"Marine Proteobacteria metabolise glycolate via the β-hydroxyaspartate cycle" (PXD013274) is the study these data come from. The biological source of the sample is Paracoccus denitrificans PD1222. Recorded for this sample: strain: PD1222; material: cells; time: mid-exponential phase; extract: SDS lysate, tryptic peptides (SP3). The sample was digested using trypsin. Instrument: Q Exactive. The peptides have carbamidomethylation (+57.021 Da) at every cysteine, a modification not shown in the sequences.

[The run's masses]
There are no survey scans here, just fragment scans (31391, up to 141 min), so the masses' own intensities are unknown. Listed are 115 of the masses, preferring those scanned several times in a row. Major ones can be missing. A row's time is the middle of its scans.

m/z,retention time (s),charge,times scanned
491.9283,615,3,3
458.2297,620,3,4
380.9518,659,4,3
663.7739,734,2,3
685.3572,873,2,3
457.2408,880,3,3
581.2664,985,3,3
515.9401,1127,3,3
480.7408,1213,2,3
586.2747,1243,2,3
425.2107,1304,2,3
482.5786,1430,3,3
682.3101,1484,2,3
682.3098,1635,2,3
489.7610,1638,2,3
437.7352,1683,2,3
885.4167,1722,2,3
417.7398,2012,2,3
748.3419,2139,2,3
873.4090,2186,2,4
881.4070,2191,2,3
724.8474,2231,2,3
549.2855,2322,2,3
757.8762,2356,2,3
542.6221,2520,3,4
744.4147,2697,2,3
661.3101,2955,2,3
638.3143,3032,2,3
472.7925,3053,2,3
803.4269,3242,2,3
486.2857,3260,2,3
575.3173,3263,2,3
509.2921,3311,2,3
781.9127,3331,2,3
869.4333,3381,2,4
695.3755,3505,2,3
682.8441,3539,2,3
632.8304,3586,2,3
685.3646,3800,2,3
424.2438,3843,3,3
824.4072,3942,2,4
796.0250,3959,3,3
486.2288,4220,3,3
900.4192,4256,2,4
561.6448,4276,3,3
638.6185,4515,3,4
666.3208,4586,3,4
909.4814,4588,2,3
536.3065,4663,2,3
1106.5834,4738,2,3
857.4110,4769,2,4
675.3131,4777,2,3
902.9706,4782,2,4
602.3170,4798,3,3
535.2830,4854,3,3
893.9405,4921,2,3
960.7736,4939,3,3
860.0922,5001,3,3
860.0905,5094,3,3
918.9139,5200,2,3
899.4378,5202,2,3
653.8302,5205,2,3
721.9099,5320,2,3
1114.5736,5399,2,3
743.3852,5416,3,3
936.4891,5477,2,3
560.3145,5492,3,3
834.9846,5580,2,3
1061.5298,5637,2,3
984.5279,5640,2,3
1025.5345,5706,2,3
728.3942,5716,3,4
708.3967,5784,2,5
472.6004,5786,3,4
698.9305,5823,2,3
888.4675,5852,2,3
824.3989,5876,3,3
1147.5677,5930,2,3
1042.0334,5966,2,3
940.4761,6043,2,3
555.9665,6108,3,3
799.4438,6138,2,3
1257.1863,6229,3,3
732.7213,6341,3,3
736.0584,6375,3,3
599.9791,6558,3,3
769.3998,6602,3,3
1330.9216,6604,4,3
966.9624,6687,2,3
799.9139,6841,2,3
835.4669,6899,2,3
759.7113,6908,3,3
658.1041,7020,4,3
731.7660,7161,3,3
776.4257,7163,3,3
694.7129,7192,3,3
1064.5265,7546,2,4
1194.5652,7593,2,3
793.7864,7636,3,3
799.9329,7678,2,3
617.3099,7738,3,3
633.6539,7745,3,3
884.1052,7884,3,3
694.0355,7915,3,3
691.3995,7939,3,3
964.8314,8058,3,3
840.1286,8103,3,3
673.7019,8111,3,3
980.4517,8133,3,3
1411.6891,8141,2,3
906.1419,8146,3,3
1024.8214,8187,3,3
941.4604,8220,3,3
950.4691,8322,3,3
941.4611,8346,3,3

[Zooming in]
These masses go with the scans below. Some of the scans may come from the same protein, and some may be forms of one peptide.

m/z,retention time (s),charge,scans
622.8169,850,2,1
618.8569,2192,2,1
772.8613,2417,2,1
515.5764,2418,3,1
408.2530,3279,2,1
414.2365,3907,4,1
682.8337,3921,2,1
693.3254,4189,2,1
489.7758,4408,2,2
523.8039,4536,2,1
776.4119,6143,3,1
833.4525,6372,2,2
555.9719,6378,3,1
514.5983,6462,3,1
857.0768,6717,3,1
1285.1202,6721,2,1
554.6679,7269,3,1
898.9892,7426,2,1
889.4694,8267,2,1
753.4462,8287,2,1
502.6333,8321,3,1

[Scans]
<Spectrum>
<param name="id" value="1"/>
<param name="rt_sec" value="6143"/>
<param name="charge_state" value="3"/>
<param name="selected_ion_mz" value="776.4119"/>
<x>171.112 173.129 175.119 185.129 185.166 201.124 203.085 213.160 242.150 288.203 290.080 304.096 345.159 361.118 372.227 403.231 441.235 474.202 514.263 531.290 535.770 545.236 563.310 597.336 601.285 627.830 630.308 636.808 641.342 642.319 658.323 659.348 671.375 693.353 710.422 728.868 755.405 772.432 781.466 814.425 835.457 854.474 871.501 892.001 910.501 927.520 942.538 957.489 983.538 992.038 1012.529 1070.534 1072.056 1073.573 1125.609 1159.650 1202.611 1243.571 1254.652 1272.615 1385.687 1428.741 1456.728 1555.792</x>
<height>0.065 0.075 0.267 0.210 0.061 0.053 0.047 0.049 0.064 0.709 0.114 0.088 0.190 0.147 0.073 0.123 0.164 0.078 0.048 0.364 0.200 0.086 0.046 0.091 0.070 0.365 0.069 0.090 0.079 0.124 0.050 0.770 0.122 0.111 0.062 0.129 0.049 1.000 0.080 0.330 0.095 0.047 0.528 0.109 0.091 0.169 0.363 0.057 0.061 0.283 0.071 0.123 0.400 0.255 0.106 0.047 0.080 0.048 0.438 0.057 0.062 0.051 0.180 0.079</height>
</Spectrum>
What each peak is:
171.11: internal-AV
175.12: y1
185.13: b2
185.17: internal-VL-CO
203.09: internal-MA
213.16: internal-VL
242.15: internal-LQ
288.20: y2
290.08: internal-CE
345.16: b3
361.12: internal-CEA
403.23: y3
441.24: internal-PTLE
474.20: b4
514.26: y4-NH3
531.29: y4
545.24: b5
563.31: b10++
627.83: b11++
641.34: y5-H2O
642.32: y5-NH3
658.32: b6
659.35: y5
693.35: b12++
728.87: b13++
755.41: y6-NH3
772.43: y6
814.43: b7
835.46: y14++
854.47: y7-NH3
871.50: y7
892.00: y15++
927.52: y16++
942.54: y8
992.04: y17++
1012.53: b9
1072.06: y18++
1073.57: y9
1125.61: b10
1202.61: y10
1254.65: b11
1385.69: b12
1428.74: a13
1456.73: b13
1555.79: b14
Possible identities:
1. ALCEALRPTLEMAVLQQDLR	0.99
From: Capsule polysaccharide biosynthesis (Pden_3555, A1B7Y1)

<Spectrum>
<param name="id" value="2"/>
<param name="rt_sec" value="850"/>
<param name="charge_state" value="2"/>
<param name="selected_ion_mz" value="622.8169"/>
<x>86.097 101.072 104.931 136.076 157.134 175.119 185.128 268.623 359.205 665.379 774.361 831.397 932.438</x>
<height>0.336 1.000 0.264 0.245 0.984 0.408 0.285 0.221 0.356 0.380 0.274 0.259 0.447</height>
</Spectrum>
What each peak is:
86.10: immonium L/I
101.07: immonium Q
157.13: a2
175.12: y1
185.13: b2
359.21: y3
774.36: y7
831.40: y8
932.44: y9
Possible identities:
1. ALQTGENATPSR	0.99
From: a variant or close relative of Capsule polysaccharide biosynthesis (Pden_3555, A1B7Y1)

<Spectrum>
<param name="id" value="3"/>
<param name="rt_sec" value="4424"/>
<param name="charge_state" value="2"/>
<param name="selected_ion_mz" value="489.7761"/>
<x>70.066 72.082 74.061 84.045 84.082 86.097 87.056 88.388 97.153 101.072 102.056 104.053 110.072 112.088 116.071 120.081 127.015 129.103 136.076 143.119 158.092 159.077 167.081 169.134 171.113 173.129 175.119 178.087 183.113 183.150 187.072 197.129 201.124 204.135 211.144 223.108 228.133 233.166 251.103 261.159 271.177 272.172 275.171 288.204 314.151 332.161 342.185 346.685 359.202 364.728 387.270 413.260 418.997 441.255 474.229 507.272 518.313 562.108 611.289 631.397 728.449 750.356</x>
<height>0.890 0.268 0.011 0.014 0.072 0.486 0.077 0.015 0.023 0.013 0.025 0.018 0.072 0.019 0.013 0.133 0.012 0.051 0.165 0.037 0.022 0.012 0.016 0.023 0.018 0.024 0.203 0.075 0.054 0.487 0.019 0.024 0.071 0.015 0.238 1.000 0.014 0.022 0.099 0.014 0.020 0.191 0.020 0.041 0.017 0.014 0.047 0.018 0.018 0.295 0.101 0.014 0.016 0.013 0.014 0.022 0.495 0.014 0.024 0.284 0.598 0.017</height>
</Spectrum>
What each peak is:
70.07: immonium P
72.08: immonium V
86.10: immonium L/I
104.05: immonium M
112.09: immonium R-NH3
136.08: immonium Y
158.09: y1-NH3
175.12: y1
183.15: internal-PL-CO
211.14: internal-PL
223.11: a2
251.10: b2
271.18: y2-NH3
288.20: y2
342.19: internal-PLM
364.73: y6++
387.27: y3
441.26: internal-PLMV
518.31: y4
631.40: y5
728.45: y6
Possible identities:
1. SYPLMVLR	0.99
From: Capsule polysaccharide biosynthesis (Pden_3555, A1B7Y1)

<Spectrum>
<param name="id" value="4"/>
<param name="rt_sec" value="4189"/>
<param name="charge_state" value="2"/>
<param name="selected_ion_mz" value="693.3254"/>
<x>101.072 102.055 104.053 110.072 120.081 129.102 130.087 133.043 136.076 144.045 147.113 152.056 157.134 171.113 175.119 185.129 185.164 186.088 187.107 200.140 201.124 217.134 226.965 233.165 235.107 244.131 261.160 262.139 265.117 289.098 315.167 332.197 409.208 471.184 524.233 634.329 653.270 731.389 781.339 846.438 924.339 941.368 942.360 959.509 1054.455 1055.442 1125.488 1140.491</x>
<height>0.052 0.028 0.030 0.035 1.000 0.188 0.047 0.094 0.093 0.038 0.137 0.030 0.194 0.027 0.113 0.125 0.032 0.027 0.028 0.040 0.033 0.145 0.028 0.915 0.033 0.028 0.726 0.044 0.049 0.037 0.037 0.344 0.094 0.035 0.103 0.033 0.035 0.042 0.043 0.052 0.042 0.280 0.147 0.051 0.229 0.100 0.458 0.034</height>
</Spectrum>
What each peak is:
101.07: immonium Q
102.06: immonium E
120.08: immonium F
129.10: y1-H2O
130.09: y1-NH3
133.04: immonium C(cam)
147.11: y1
157.13: internal-LA-CO
185.13: internal-LA
233.17: a2
244.13: y2-H2O
261.16: b2
262.14: y2
289.10: internal-CQ
332.20: b3
409.21: y3
471.18: y7++
524.23: y4
653.27: y5
781.34: y6
924.34: y7-NH3
941.37: y7
1054.46: y8
1125.49: y9
Possible identities:
1. FLALCQEDFDK	0.99
From: Capsule polysaccharide biosynthesis (Pden_3555, A1B7Y1)

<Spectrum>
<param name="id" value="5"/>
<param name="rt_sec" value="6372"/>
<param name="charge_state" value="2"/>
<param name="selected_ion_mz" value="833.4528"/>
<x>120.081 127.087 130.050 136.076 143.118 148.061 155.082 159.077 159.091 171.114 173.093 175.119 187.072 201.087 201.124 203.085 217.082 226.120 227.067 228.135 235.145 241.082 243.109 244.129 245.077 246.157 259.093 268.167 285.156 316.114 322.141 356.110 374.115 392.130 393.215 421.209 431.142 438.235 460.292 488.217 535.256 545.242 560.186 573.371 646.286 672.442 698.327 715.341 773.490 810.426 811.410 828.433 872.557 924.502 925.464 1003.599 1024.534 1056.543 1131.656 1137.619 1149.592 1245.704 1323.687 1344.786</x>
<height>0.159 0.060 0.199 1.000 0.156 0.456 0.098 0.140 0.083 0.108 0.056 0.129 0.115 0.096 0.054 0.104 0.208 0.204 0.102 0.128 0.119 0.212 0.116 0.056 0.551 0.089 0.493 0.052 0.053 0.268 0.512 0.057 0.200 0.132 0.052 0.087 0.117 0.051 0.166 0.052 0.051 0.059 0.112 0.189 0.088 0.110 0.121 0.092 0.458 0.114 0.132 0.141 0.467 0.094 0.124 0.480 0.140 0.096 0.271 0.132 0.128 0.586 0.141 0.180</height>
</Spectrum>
What each peak is:
136.08: immonium Y
159.08: b2
175.12: y1
201.12: internal-VT
243.11: internal-NQ
246.16: y2
322.14: b3
393.22: a4
421.21: b4
460.29: y4
535.26: b5
573.37: y5
646.29: b6-NH3
672.44: y6
773.49: y7
872.56: y8
1003.60: y9
1131.66: y10
1245.70: y11
Possible identities:
1. SAYVNQMVTVLTLAR	0.99
From: Capsule polysaccharide biosynthesis (Pden_3555, A1B7Y1)

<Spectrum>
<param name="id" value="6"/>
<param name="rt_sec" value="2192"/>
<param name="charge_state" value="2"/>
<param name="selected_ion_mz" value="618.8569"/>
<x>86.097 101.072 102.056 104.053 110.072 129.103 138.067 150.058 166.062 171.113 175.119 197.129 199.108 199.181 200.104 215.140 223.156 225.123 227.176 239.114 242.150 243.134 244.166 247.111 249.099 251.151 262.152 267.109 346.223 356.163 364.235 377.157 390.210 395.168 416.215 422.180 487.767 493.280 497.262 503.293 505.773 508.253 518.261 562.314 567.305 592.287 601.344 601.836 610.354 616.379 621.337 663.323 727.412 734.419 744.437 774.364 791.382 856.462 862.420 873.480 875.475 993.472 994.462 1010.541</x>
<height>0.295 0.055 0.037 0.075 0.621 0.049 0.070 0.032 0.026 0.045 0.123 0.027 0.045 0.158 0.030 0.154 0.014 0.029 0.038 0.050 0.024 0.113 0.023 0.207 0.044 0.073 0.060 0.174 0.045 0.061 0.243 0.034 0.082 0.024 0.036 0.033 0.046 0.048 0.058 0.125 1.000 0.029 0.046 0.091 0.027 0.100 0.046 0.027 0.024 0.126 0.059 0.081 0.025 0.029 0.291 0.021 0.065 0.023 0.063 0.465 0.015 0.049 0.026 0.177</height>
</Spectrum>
What each peak is:
86.10: immonium L/I
101.07: immonium Q
102.06: immonium E
110.07: immonium H
175.12: y1
199.18: a2
223.16: internal-LH-CO
227.18: b2
239.11: internal-HE-CO
242.15: internal-QL
249.10: internal-HE-H2O
251.15: internal-LH
262.15: y2
267.11: internal-HE
346.22: b3-H2O
364.24: b3
377.16: internal-HEQ-H2O
390.21: y3
395.17: internal-HEQ
493.28: b4
497.26: y8-NH3++
503.29: y4
505.77: y8++
508.25: internal-LHEQ
562.31: y9++
616.38: y5
621.34: b5
727.41: y6-NH3
734.42: b6
744.44: y6
856.46: y7-NH3
873.48: y7
1010.54: y8
Possible identities:
1. LLHEQLLQSR	0.99
From: Capsule polysaccharide biosynthesis (Pden_3555, A1B7Y1)

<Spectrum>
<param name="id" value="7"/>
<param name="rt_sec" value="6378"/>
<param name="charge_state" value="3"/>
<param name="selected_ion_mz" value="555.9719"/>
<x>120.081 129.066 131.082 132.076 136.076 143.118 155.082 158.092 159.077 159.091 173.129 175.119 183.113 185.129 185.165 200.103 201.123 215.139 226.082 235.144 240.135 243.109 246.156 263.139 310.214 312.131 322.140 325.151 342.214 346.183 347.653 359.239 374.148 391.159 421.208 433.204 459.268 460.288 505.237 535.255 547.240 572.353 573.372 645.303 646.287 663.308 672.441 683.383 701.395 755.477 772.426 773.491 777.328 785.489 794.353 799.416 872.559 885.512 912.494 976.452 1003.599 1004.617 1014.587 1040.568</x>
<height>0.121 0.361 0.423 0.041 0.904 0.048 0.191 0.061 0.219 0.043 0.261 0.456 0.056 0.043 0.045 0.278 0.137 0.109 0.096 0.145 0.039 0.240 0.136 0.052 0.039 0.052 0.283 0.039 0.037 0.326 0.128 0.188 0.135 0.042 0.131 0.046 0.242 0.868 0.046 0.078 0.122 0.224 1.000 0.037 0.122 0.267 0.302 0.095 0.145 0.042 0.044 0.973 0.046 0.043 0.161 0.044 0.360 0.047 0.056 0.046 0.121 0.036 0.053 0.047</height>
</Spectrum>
Same neutral mass as scan 5, at another charge and at about the same time. The peaks in common include that scan's y1, y2, y4, y5, y6, y7, y8 and y9.
What each peak is:
131.08: a2
136.08: immonium Y
158.09: y1-NH3
159.08: b2
173.13: internal-VT-CO
175.12: y1
183.11: internal-VT-H2O
185.13: internal-LA
201.12: internal-VT
215.14: internal-LT
235.14: internal-YV-CO
243.11: internal-NQ
246.16: y2
263.14: internal-YV
322.14: b3
342.21: y3-NH3
359.24: y3
374.15: internal-NQM
421.21: b4
460.29: y4
505.24: internal-YVNQ
535.26: b5
573.37: y5
645.30: b6-H2O
646.29: b6-NH3
663.31: b6
672.44: y6
755.48: y7-H2O
773.49: y7
777.33: b7-NH3
794.35: b7
872.56: y8
976.45: b9-H2O
1003.60: y9
Possible identities:
1. SAYVNQMVTVLTLAR	0.99
From: Capsule polysaccharide biosynthesis (Pden_3555, A1B7Y1)

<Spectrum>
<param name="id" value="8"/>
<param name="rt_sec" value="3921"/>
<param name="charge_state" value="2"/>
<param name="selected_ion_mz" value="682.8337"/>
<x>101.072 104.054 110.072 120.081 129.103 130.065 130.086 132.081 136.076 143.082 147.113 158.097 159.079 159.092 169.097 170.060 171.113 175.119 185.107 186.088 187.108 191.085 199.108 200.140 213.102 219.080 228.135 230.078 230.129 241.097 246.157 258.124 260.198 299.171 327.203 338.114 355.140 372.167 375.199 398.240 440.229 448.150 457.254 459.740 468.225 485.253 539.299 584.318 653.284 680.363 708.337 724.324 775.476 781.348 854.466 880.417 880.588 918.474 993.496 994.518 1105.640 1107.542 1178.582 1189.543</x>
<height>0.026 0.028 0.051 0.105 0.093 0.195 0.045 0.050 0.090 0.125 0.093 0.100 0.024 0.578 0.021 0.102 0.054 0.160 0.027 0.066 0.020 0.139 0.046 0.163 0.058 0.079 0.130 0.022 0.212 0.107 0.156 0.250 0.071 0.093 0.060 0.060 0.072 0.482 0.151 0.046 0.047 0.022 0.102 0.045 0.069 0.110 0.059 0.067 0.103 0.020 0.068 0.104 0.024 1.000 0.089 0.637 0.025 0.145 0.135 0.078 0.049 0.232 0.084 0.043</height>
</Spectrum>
What each peak is:
136.08: immonium Y
159.09: immonium W
175.12: y1
186.09: internal-AN
200.14: internal-NL-CO
228.14: internal-NL
230.13: a2
246.16: y2
258.12: b2
299.17: internal-ANL
327.20: internal-NLV
355.14: b3-NH3
372.17: b3
375.20: y3
398.24: internal-ANLV
457.25: a4
468.23: b4-NH3
485.25: b4
584.32: b5
653.28: y5
724.32: y6
781.35: y7
880.42: y8
993.50: y9
1107.54: y10
1178.58: y11
Possible identities:
1. WANLVGAYDEAR	0.99
From: Capsule polysaccharide biosynthesis (Pden_3555, A1B7Y1)

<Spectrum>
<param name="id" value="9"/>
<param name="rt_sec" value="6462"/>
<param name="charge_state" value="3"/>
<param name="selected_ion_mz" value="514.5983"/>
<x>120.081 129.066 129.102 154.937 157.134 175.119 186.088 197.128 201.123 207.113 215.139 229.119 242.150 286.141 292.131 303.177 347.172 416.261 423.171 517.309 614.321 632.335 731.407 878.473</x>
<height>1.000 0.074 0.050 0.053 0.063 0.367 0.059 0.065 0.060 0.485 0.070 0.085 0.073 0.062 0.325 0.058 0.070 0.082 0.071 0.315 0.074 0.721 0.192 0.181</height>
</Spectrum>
What each peak is:
120.08: immonium F
175.12: y1
197.13: internal-TL-H2O
207.11: a2
215.14: internal-TL
242.15: internal-IQ
292.13: b3
303.18: y2
416.26: y3
423.17: b4
517.31: y4
614.32: y5-H2O
632.34: y5
731.41: y6
878.47: y7
Possible identities:
1. SFGMIQFVDTLQR	0.99
From: Capsule polysaccharide biosynthesis (Pden_3555, A1B7Y1)

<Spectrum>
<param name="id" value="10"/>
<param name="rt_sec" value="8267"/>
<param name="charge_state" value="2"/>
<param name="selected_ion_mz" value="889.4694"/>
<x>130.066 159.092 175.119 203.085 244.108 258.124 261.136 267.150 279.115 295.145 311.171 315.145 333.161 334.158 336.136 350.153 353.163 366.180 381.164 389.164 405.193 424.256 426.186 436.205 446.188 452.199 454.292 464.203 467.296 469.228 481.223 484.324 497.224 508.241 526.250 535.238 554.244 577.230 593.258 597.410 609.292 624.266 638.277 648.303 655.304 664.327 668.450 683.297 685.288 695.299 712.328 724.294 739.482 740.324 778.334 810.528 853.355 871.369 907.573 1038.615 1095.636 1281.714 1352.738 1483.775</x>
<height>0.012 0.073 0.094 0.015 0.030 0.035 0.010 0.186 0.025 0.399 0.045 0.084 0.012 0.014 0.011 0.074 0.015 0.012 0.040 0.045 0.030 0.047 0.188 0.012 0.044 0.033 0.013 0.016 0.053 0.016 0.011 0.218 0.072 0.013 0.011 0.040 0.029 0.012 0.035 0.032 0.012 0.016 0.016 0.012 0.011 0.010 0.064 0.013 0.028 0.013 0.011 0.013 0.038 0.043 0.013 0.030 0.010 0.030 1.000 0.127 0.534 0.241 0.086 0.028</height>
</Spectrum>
What each peak is:
159.09: immonium W
175.12: y1
203.09: internal-MA
244.11: internal-WG
258.12: internal-AW
267.15: a2
279.12: internal-FM
295.15: b2
311.17: internal-PAAA
315.15: internal-AWG
350.15: internal-FMA
389.16: internal-MAW
424.26: internal-PAAAI
426.19: b3
446.19: internal-MAWG
454.29: y9++
467.30: y4-NH3
469.23: a4
484.32: y4
497.22: b4
597.41: y5
655.30: a5
668.45: y6
683.30: b5
712.33: a6
739.48: y7
740.32: b6
810.53: y8
853.36: b7-H2O
871.37: b7
907.57: y9
1038.62: y10
1095.64: y11
1281.71: y12
1352.74: y13
Possible identities:
1. FFMAWGMPAAAIPVLR	0.99
From: Capsule polysaccharide biosynthesis (Pden_3555, A1B7Y1)

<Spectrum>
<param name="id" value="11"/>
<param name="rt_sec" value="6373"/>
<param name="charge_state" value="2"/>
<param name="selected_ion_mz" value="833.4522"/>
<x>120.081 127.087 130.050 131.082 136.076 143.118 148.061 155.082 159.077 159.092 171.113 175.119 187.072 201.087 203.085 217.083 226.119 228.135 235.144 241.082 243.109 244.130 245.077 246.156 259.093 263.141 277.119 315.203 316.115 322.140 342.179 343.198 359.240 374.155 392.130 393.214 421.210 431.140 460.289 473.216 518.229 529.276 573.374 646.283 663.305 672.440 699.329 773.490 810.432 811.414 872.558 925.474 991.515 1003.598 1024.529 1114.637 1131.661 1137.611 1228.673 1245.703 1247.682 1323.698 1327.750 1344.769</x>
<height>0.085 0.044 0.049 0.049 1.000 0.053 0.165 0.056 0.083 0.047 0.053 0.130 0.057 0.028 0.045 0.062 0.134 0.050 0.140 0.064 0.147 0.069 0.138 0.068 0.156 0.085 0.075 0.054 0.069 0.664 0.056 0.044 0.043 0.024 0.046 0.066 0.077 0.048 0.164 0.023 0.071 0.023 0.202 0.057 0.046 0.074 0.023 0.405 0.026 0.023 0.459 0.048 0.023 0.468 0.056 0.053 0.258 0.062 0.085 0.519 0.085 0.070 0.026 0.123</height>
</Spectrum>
Same precursor as scan 5 and at about the same time. The peaks in common include scan 5's y4, y5, y6, y7, y8, y9, y10 and y11.
What each peak is:
131.08: a2
136.08: immonium Y
159.08: b2
175.12: y1
235.14: internal-YV-CO
243.11: internal-NQ
246.16: y2
263.14: internal-YV
322.14: b3
342.18: internal-VNQ
359.24: y3
393.21: a4
421.21: b4
460.29: y4
473.22: internal-VNQM
518.23: b5-NH3
573.37: y5
646.28: b6-NH3
663.31: b6
672.44: y6
773.49: y7
872.56: y8
1003.60: y9
1114.64: y10-NH3
1131.66: y10
1228.67: y11-NH3
1245.70: y11
1327.75: y12-NH3
1344.77: y12
Possible identities:
1. SAYVNQMVTVLTLAR	0.99
From: Capsule polysaccharide biosynthesis (Pden_3555, A1B7Y1)

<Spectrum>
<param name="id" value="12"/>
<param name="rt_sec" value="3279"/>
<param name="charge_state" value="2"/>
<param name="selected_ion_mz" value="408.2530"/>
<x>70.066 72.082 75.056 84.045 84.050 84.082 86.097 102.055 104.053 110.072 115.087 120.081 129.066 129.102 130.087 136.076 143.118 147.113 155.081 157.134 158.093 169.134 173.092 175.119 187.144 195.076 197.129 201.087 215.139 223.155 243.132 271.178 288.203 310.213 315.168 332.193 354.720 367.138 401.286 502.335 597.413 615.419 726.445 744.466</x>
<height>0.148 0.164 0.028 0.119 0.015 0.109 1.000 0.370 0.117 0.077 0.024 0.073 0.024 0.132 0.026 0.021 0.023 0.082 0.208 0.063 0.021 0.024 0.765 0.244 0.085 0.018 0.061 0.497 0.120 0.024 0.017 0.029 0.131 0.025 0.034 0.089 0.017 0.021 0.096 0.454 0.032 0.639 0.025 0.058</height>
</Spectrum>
What each peak is:
84.05: immonium E-H2O
86.10: immonium L/I
102.06: immonium E
158.09: y1-NH3
173.09: a2
175.12: y1
187.14: internal-LT-CO
197.13: internal-LT-H2O
201.09: b2
215.14: internal-LT
243.13: internal-EL
271.18: y2-NH3
288.20: y2
401.29: y3
502.34: y4
597.41: y5-H2O
615.42: y5
726.45: y6-H2O
744.47: y6
Possible identities:
1. AELTLLR	0.99
From: Capsule polysaccharide biosynthesis (Pden_3555, A1B7Y1)

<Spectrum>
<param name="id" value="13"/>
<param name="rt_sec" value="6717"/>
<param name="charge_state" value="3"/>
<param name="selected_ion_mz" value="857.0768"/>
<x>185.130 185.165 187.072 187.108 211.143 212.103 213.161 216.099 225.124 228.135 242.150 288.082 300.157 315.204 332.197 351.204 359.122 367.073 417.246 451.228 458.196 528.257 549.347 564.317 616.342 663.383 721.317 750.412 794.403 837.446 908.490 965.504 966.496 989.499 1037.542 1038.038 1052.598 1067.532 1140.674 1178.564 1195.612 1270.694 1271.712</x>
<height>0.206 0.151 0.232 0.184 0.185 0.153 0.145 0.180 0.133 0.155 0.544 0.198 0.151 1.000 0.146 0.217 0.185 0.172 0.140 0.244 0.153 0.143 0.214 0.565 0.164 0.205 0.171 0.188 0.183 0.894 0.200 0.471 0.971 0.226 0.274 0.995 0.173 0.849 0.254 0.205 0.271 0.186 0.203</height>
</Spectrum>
What each peak is:
185.13: b2
288.08: internal-GDD
332.20: b3
359.12: internal-AGDD
451.23: y3
564.32: y4
616.34: b6
663.38: y5
750.41: y6
837.45: y7
966.50: y8
1067.53: y9
1178.56: y10-NH3
1195.61: y10
Possible identities:
1. IAFANVDWAGDDVQTESSVLFER	0.99
From: Capsule polysaccharide biosynthesis (Pden_3555, A1B7Y1)

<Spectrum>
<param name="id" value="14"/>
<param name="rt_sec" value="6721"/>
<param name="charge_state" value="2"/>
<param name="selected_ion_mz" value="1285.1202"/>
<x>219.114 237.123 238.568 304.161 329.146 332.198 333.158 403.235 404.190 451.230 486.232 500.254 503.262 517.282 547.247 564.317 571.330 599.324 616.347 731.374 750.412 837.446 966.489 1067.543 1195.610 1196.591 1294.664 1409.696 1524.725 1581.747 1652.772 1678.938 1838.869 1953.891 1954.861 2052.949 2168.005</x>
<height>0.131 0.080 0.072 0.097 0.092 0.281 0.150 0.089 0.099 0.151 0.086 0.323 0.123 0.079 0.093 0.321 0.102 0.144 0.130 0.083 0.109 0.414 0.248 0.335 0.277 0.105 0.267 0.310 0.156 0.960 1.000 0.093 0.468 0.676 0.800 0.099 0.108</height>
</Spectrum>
Same neutral mass as scan 13, at another charge and at about the same time. Recurring here: that scan's b6, y3, y4, y6, y7, y8, y9 and y10.
What each peak is:
219.11: internal-AF
304.16: y2
329.15: internal-NVD
332.20: b3
333.16: internal-FAN
403.24: b4
451.23: y3
500.25: b5-NH3
517.28: b5
564.32: y4
599.32: b6-NH3
616.35: b6
731.37: b7
750.41: y6
837.45: y7
966.49: y8
1067.54: y9
1195.61: y10
1294.66: y11
1409.70: y12
1524.73: y13
1581.75: y14
1652.77: y15
1838.87: y16
1953.89: y17
2052.95: y18
Possible identities:
1. IAFANVDWAGDDVQTESSVLFER	0.99
From: Capsule polysaccharide biosynthesis (Pden_3555, A1B7Y1)

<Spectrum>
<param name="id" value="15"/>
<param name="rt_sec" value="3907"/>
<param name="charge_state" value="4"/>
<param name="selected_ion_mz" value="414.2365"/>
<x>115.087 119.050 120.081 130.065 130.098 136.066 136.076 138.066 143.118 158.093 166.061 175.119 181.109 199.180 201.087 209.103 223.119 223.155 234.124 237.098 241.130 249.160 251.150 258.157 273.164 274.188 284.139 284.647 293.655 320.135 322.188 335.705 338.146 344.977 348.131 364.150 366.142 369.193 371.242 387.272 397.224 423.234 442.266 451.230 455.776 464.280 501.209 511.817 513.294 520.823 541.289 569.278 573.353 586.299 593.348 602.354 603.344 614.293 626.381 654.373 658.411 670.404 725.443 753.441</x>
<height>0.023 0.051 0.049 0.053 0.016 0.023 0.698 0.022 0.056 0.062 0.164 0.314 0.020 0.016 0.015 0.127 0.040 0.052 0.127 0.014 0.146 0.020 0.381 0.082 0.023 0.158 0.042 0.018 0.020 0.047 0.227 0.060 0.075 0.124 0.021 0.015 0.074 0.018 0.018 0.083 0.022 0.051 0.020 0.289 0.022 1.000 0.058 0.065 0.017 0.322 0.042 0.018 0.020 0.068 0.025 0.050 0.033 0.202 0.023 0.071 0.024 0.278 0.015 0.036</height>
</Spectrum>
What each peak is:
136.08: immonium Y
158.09: y1-NH3
175.12: y1
181.11: internal-HA-CO
201.09: internal-AE
209.10: internal-HA
223.16: a2
251.15: b2
258.16: internal-TR
274.19: y2
284.14: internal-PW
320.14: internal-HAE-H2O
322.19: b3
335.71: y5++
338.15: internal-HAE
364.15: internal-AEY
371.24: internal-LTR
387.27: y3
397.22: internal-PWL
423.23: a4
451.23: b4
464.28: y7++
501.21: internal-HAEY
511.82: y8-H2O++
520.82: y8++
541.29: b9++
573.35: y4
586.30: a5
593.35: y9-H2O++
602.35: y9++
614.29: b5
670.40: y5
Possible identities:
1. IHAEYLTRPWLVR	0.99
From: Capsule polysaccharide biosynthesis (Pden_3555, A1B7Y1)

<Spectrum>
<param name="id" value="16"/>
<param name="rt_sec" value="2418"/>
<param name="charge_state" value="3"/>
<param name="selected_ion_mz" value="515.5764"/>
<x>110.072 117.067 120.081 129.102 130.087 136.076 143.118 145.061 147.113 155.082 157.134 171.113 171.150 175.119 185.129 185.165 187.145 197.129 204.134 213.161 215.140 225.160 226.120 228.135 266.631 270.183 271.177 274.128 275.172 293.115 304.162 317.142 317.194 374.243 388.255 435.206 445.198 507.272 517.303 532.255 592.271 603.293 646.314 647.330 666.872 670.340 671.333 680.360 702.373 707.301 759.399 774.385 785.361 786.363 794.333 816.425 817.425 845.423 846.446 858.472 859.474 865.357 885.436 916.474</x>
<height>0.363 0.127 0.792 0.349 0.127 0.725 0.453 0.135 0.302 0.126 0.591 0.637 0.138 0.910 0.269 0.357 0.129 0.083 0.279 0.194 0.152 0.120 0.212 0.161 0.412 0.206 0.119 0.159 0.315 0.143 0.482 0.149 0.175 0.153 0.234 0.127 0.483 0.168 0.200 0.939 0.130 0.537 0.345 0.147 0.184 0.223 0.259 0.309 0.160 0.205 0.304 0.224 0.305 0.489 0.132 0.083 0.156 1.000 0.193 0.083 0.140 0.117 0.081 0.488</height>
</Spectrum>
What each peak is:
120.08: immonium F
129.10: y1-H2O
130.09: y1-NH3
136.08: immonium Y
147.11: y1
204.13: y2
275.17: y3
317.14: b2
388.26: y4
445.20: b3
517.30: y5
592.27: b4
680.36: y6
707.30: b5
794.33: b6
865.36: b7
Possible identities:
1. RCQFDSAYELAGK	0.99
From: Capsule polysaccharide biosynthesis (Pden_3555, A1B7Y1)
Likely co-fragmented peptide: VAVLLNDER, 2+, precursor 514.79. Ions: b2 171.11, y1 175.12, b3 270.18, y2 304.16, y5 646.31, y6 759.40, y7 858.47

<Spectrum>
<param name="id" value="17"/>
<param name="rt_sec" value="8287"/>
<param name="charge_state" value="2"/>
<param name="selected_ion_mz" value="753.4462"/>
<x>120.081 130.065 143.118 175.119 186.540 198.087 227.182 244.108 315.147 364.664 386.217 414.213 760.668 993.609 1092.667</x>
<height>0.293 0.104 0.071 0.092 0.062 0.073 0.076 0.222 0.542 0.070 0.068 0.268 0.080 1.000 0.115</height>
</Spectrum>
What each peak is:
175.12: y1
244.11: b2
315.15: b3
386.22: a4
414.21: b4
993.61: y9
1092.67: y10
Possible identities:
1. GWAVVPLVEGLLPR	0.90
From: Capsule polysaccharide biosynthesis (Pden_3555, A1B7Y1)

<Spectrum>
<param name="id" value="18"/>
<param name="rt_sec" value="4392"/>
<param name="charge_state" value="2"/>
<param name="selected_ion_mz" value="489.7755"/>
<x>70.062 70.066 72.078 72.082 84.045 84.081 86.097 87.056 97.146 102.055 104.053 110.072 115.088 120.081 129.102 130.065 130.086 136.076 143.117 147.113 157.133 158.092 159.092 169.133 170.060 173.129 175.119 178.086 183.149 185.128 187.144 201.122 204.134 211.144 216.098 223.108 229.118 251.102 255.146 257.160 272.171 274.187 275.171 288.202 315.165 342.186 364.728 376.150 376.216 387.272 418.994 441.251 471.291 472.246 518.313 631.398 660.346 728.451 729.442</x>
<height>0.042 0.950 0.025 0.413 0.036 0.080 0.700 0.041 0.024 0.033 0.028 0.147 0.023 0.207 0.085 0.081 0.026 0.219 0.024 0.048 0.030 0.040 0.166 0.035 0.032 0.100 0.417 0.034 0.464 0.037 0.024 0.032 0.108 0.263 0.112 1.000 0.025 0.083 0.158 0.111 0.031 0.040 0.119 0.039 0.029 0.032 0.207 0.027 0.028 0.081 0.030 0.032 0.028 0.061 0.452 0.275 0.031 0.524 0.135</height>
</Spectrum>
Same precursor as scan 3. The peaks in common include that scan's b2, y1, y2, y3, y4, y5, y6 and y6++.
What each peak is:
70.07: immonium P
72.08: immonium V
86.10: immonium L/I
104.05: immonium M
136.08: immonium Y
158.09: y1-NH3
175.12: y1
183.15: internal-PL-CO
211.14: internal-PL
223.11: a2
251.10: b2
288.20: y2
342.19: internal-PLM
364.73: y6++
387.27: y3
441.25: internal-PLMV
518.31: y4
631.40: y5
728.45: y6
Possible identities:
1. SYPLMVLR	0.99
From: Capsule polysaccharide biosynthesis (Pden_3555, A1B7Y1)

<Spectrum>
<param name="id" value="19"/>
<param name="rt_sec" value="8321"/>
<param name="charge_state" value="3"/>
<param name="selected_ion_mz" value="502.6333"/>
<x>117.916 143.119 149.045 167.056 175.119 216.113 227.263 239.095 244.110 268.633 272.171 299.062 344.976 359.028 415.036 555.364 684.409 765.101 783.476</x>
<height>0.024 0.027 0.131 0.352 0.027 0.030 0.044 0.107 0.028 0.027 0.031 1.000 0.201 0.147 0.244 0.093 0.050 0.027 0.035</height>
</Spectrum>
What each peak is:
175.12: y1
216.11: a2
244.11: b2
272.17: y2
555.36: y5
684.41: y6
783.48: y7
Possible identities:
1. GWAVVPLVEGLLPR	0.90
From: Capsule polysaccharide biosynthesis (Pden_3555, A1B7Y1)

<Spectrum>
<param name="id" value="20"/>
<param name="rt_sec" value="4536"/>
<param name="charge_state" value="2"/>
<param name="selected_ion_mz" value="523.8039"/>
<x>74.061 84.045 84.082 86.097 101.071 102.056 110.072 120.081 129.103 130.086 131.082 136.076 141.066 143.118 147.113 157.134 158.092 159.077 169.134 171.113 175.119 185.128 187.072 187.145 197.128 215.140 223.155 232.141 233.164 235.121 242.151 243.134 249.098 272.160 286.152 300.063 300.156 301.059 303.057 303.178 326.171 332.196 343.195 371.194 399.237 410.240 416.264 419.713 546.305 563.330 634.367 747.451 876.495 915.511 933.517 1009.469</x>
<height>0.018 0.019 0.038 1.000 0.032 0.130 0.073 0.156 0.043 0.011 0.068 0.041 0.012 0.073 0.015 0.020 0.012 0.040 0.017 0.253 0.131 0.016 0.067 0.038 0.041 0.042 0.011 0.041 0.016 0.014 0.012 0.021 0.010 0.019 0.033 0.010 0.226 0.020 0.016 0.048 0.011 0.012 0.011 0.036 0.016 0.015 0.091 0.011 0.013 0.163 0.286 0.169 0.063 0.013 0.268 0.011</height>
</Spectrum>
What each peak is:
84.05: immonium E-H2O
86.10: immonium L/I
101.07: immonium Q
102.06: immonium E
120.08: immonium F
143.12: a2
157.13: internal-LA-CO
158.09: y1-NH3
159.08: internal-GE-CO
171.11: b2
175.12: y1
185.13: internal-LA
187.07: internal-GE
215.14: internal-EL-CO
242.15: internal-LQ
243.13: internal-EL
272.16: a3
286.15: y2-NH3
300.16: b3
303.18: y2
332.20: internal-LAF
371.19: internal-GELA
399.24: y3-NH3
416.26: y3
546.31: y4-NH3
563.33: y4
634.37: y5
747.45: y6
876.50: y7
915.51: y8-H2O
933.52: y8
Possible identities:
1. IGELAFLQR	0.99
From: Capsule polysaccharide biosynthesis (Pden_3555, A1B7Y1)

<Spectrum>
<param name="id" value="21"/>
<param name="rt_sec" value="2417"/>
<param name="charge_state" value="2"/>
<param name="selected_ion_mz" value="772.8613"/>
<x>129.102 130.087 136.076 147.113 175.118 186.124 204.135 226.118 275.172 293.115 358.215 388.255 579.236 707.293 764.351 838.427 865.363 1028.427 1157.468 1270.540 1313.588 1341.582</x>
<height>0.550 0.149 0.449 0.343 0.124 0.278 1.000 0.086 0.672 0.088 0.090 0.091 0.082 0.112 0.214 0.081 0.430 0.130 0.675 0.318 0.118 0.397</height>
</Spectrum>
The same neutral mass as scan 16, in a different charge state and at about the same time. The peaks in common include that scan's b5, b7, y1, y2, y3 and y4.
What each peak is:
129.10: y1-H2O
130.09: y1-NH3
136.08: immonium Y
147.11: y1
186.12: y2-H2O
204.14: y2
275.17: y3
293.12: internal-YE
388.26: y4
579.24: b9++
707.29: b5
764.35: prec-NH3++
838.43: y8
865.36: b7
1028.43: b8
1157.47: b9
1270.54: b10
1313.59: a11
1341.58: b11
Possible identities:
1. RCQFDSAYELAGK	0.99
From: Capsule polysaccharide biosynthesis (Pden_3555, A1B7Y1)

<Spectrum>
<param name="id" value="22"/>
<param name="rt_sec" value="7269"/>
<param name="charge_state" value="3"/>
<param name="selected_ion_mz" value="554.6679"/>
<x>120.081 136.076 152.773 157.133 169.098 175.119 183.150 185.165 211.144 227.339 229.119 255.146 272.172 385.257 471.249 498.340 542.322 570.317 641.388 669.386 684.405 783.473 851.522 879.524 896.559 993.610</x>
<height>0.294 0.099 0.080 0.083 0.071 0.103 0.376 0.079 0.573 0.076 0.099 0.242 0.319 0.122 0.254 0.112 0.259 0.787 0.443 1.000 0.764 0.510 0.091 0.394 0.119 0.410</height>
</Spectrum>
Relative to scan 19, the neutral mass is about 156.10 Da heavier. Shared peaks include scan 19's y1, y2, y6 and y7.
What each peak is:
175.12: y1
183.15: internal-PL-CO
211.14: internal-PL
229.12: internal-VE
255.15: y2-NH3
272.17: y2
385.26: y3
471.25: b4
498.34: y4
542.32: a5
570.32: b5
641.39: a6
669.39: b6
684.41: y6
783.47: y7
851.52: a8
879.52: b8
896.56: y8
993.61: y9
Possible identities:
1. RGWAVVPLVEGLLPR	0.99
From: Capsule polysaccharide biosynthesis (Pden_3555, A1B7Y1)

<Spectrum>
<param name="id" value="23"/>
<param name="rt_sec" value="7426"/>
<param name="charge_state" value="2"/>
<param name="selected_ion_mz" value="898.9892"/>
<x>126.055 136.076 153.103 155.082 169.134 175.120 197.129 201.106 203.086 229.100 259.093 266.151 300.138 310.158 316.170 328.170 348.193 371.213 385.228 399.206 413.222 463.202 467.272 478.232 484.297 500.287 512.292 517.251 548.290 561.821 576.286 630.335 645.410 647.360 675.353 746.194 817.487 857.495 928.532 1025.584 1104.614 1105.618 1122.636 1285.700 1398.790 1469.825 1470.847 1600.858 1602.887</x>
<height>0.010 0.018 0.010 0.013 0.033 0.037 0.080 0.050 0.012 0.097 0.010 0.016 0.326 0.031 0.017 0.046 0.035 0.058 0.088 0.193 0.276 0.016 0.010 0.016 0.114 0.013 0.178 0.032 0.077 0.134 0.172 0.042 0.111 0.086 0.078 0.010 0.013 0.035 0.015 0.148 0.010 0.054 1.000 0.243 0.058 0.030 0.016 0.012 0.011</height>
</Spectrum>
What each peak is:
136.08: immonium Y
169.13: a2
175.12: y1
197.13: b2
201.11: internal-PM-CO
203.09: internal-MA
229.10: internal-PM
266.15: internal-PPA
300.14: internal-PMA
310.16: b3-H2O
316.17: internal-MAL
328.17: b3
348.19: internal-ALY
371.21: a4
399.21: b4
413.22: internal-PMAL
478.23: internal-PPAPD
484.30: a5
512.29: b5
561.82: y10++
576.29: internal-PMALY
645.41: y5
647.36: a6
675.35: b6
857.50: y7
928.53: y8
1025.58: y9
1105.62: y10-NH3
1122.64: y10
1285.70: y11
1398.79: y12
1469.83: y13
1600.86: y14
Possible identities:
1. VPMALYPPAPDLLLMR	0.90
From: Capsule polysaccharide biosynthesis (Pden_3555, A1B7Y1)

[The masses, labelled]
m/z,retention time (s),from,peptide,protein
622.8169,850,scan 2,ALQTGENATPSR,a variant or close relative of Capsule polysaccharide biosynthesis (A1B7Y1)
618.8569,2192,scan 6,LLHEQLLQSR,Capsule polysaccharide biosynthesis (A1B7Y1)
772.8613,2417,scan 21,RCQFDSAYELAGK,Capsule polysaccharide biosynthesis (A1B7Y1)
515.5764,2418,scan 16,RCQFDSAYELAGK,Capsule polysaccharide biosynthesis (A1B7Y1)
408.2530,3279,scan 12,AELTLLR,Capsule polysaccharide biosynthesis (A1B7Y1)
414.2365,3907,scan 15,IHAEYLTRPWLVR,Capsule polysaccharide biosynthesis (A1B7Y1)
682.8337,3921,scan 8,WANLVGAYDEAR,Capsule polysaccharide biosynthesis (A1B7Y1)
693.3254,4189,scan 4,FLALCQEDFDK,Capsule polysaccharide biosynthesis (A1B7Y1)
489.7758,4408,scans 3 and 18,SYPLMVLR,Capsule polysaccharide biosynthesis (A1B7Y1)
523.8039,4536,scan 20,IGELAFLQR,Capsule polysaccharide biosynthesis (A1B7Y1)
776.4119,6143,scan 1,ALCEALRPTLEMAVLQQDLR,Capsule polysaccharide biosynthesis (A1B7Y1)
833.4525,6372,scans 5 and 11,SAYVNQMVTVLTLAR,Capsule polysaccharide biosynthesis (A1B7Y1)
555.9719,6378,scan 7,SAYVNQMVTVLTLAR,Capsule polysaccharide biosynthesis (A1B7Y1)
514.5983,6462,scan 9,SFGMIQFVDTLQR,Capsule polysaccharide biosynthesis (A1B7Y1)
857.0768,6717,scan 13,IAFANVDWAGDDVQTESSVLFER,Capsule polysaccharide biosynthesis (A1B7Y1)
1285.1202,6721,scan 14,IAFANVDWAGDDVQTESSVLFER,Capsule polysaccharide biosynthesis (A1B7Y1)
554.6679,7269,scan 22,RGWAVVPLVEGLLPR,Capsule polysaccharide biosynthesis (A1B7Y1)
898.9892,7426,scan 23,VPMALYPPAPDLLLMR,Capsule polysaccharide biosynthesis (A1B7Y1)
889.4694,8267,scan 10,FFMAWGMPAAAIPVLR,Capsule polysaccharide biosynthesis (A1B7Y1)
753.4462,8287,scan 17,GWAVVPLVEGLLPR,Capsule polysaccharide biosynthesis (A1B7Y1)
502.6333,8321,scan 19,GWAVVPLVEGLLPR,Capsule polysaccharide biosynthesis (A1B7Y1)

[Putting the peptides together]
- Scans 1, 2, 3, 4, 5, 6, 7, 8, 9, 10, 11, 12, 13, 14, 15, 16, 17, 18, 19, 20, 21, 22 and 23: 17 peptides of Capsule polysaccharide biosynthesis (Pden_3555, A1B7Y1) or of its close relatives.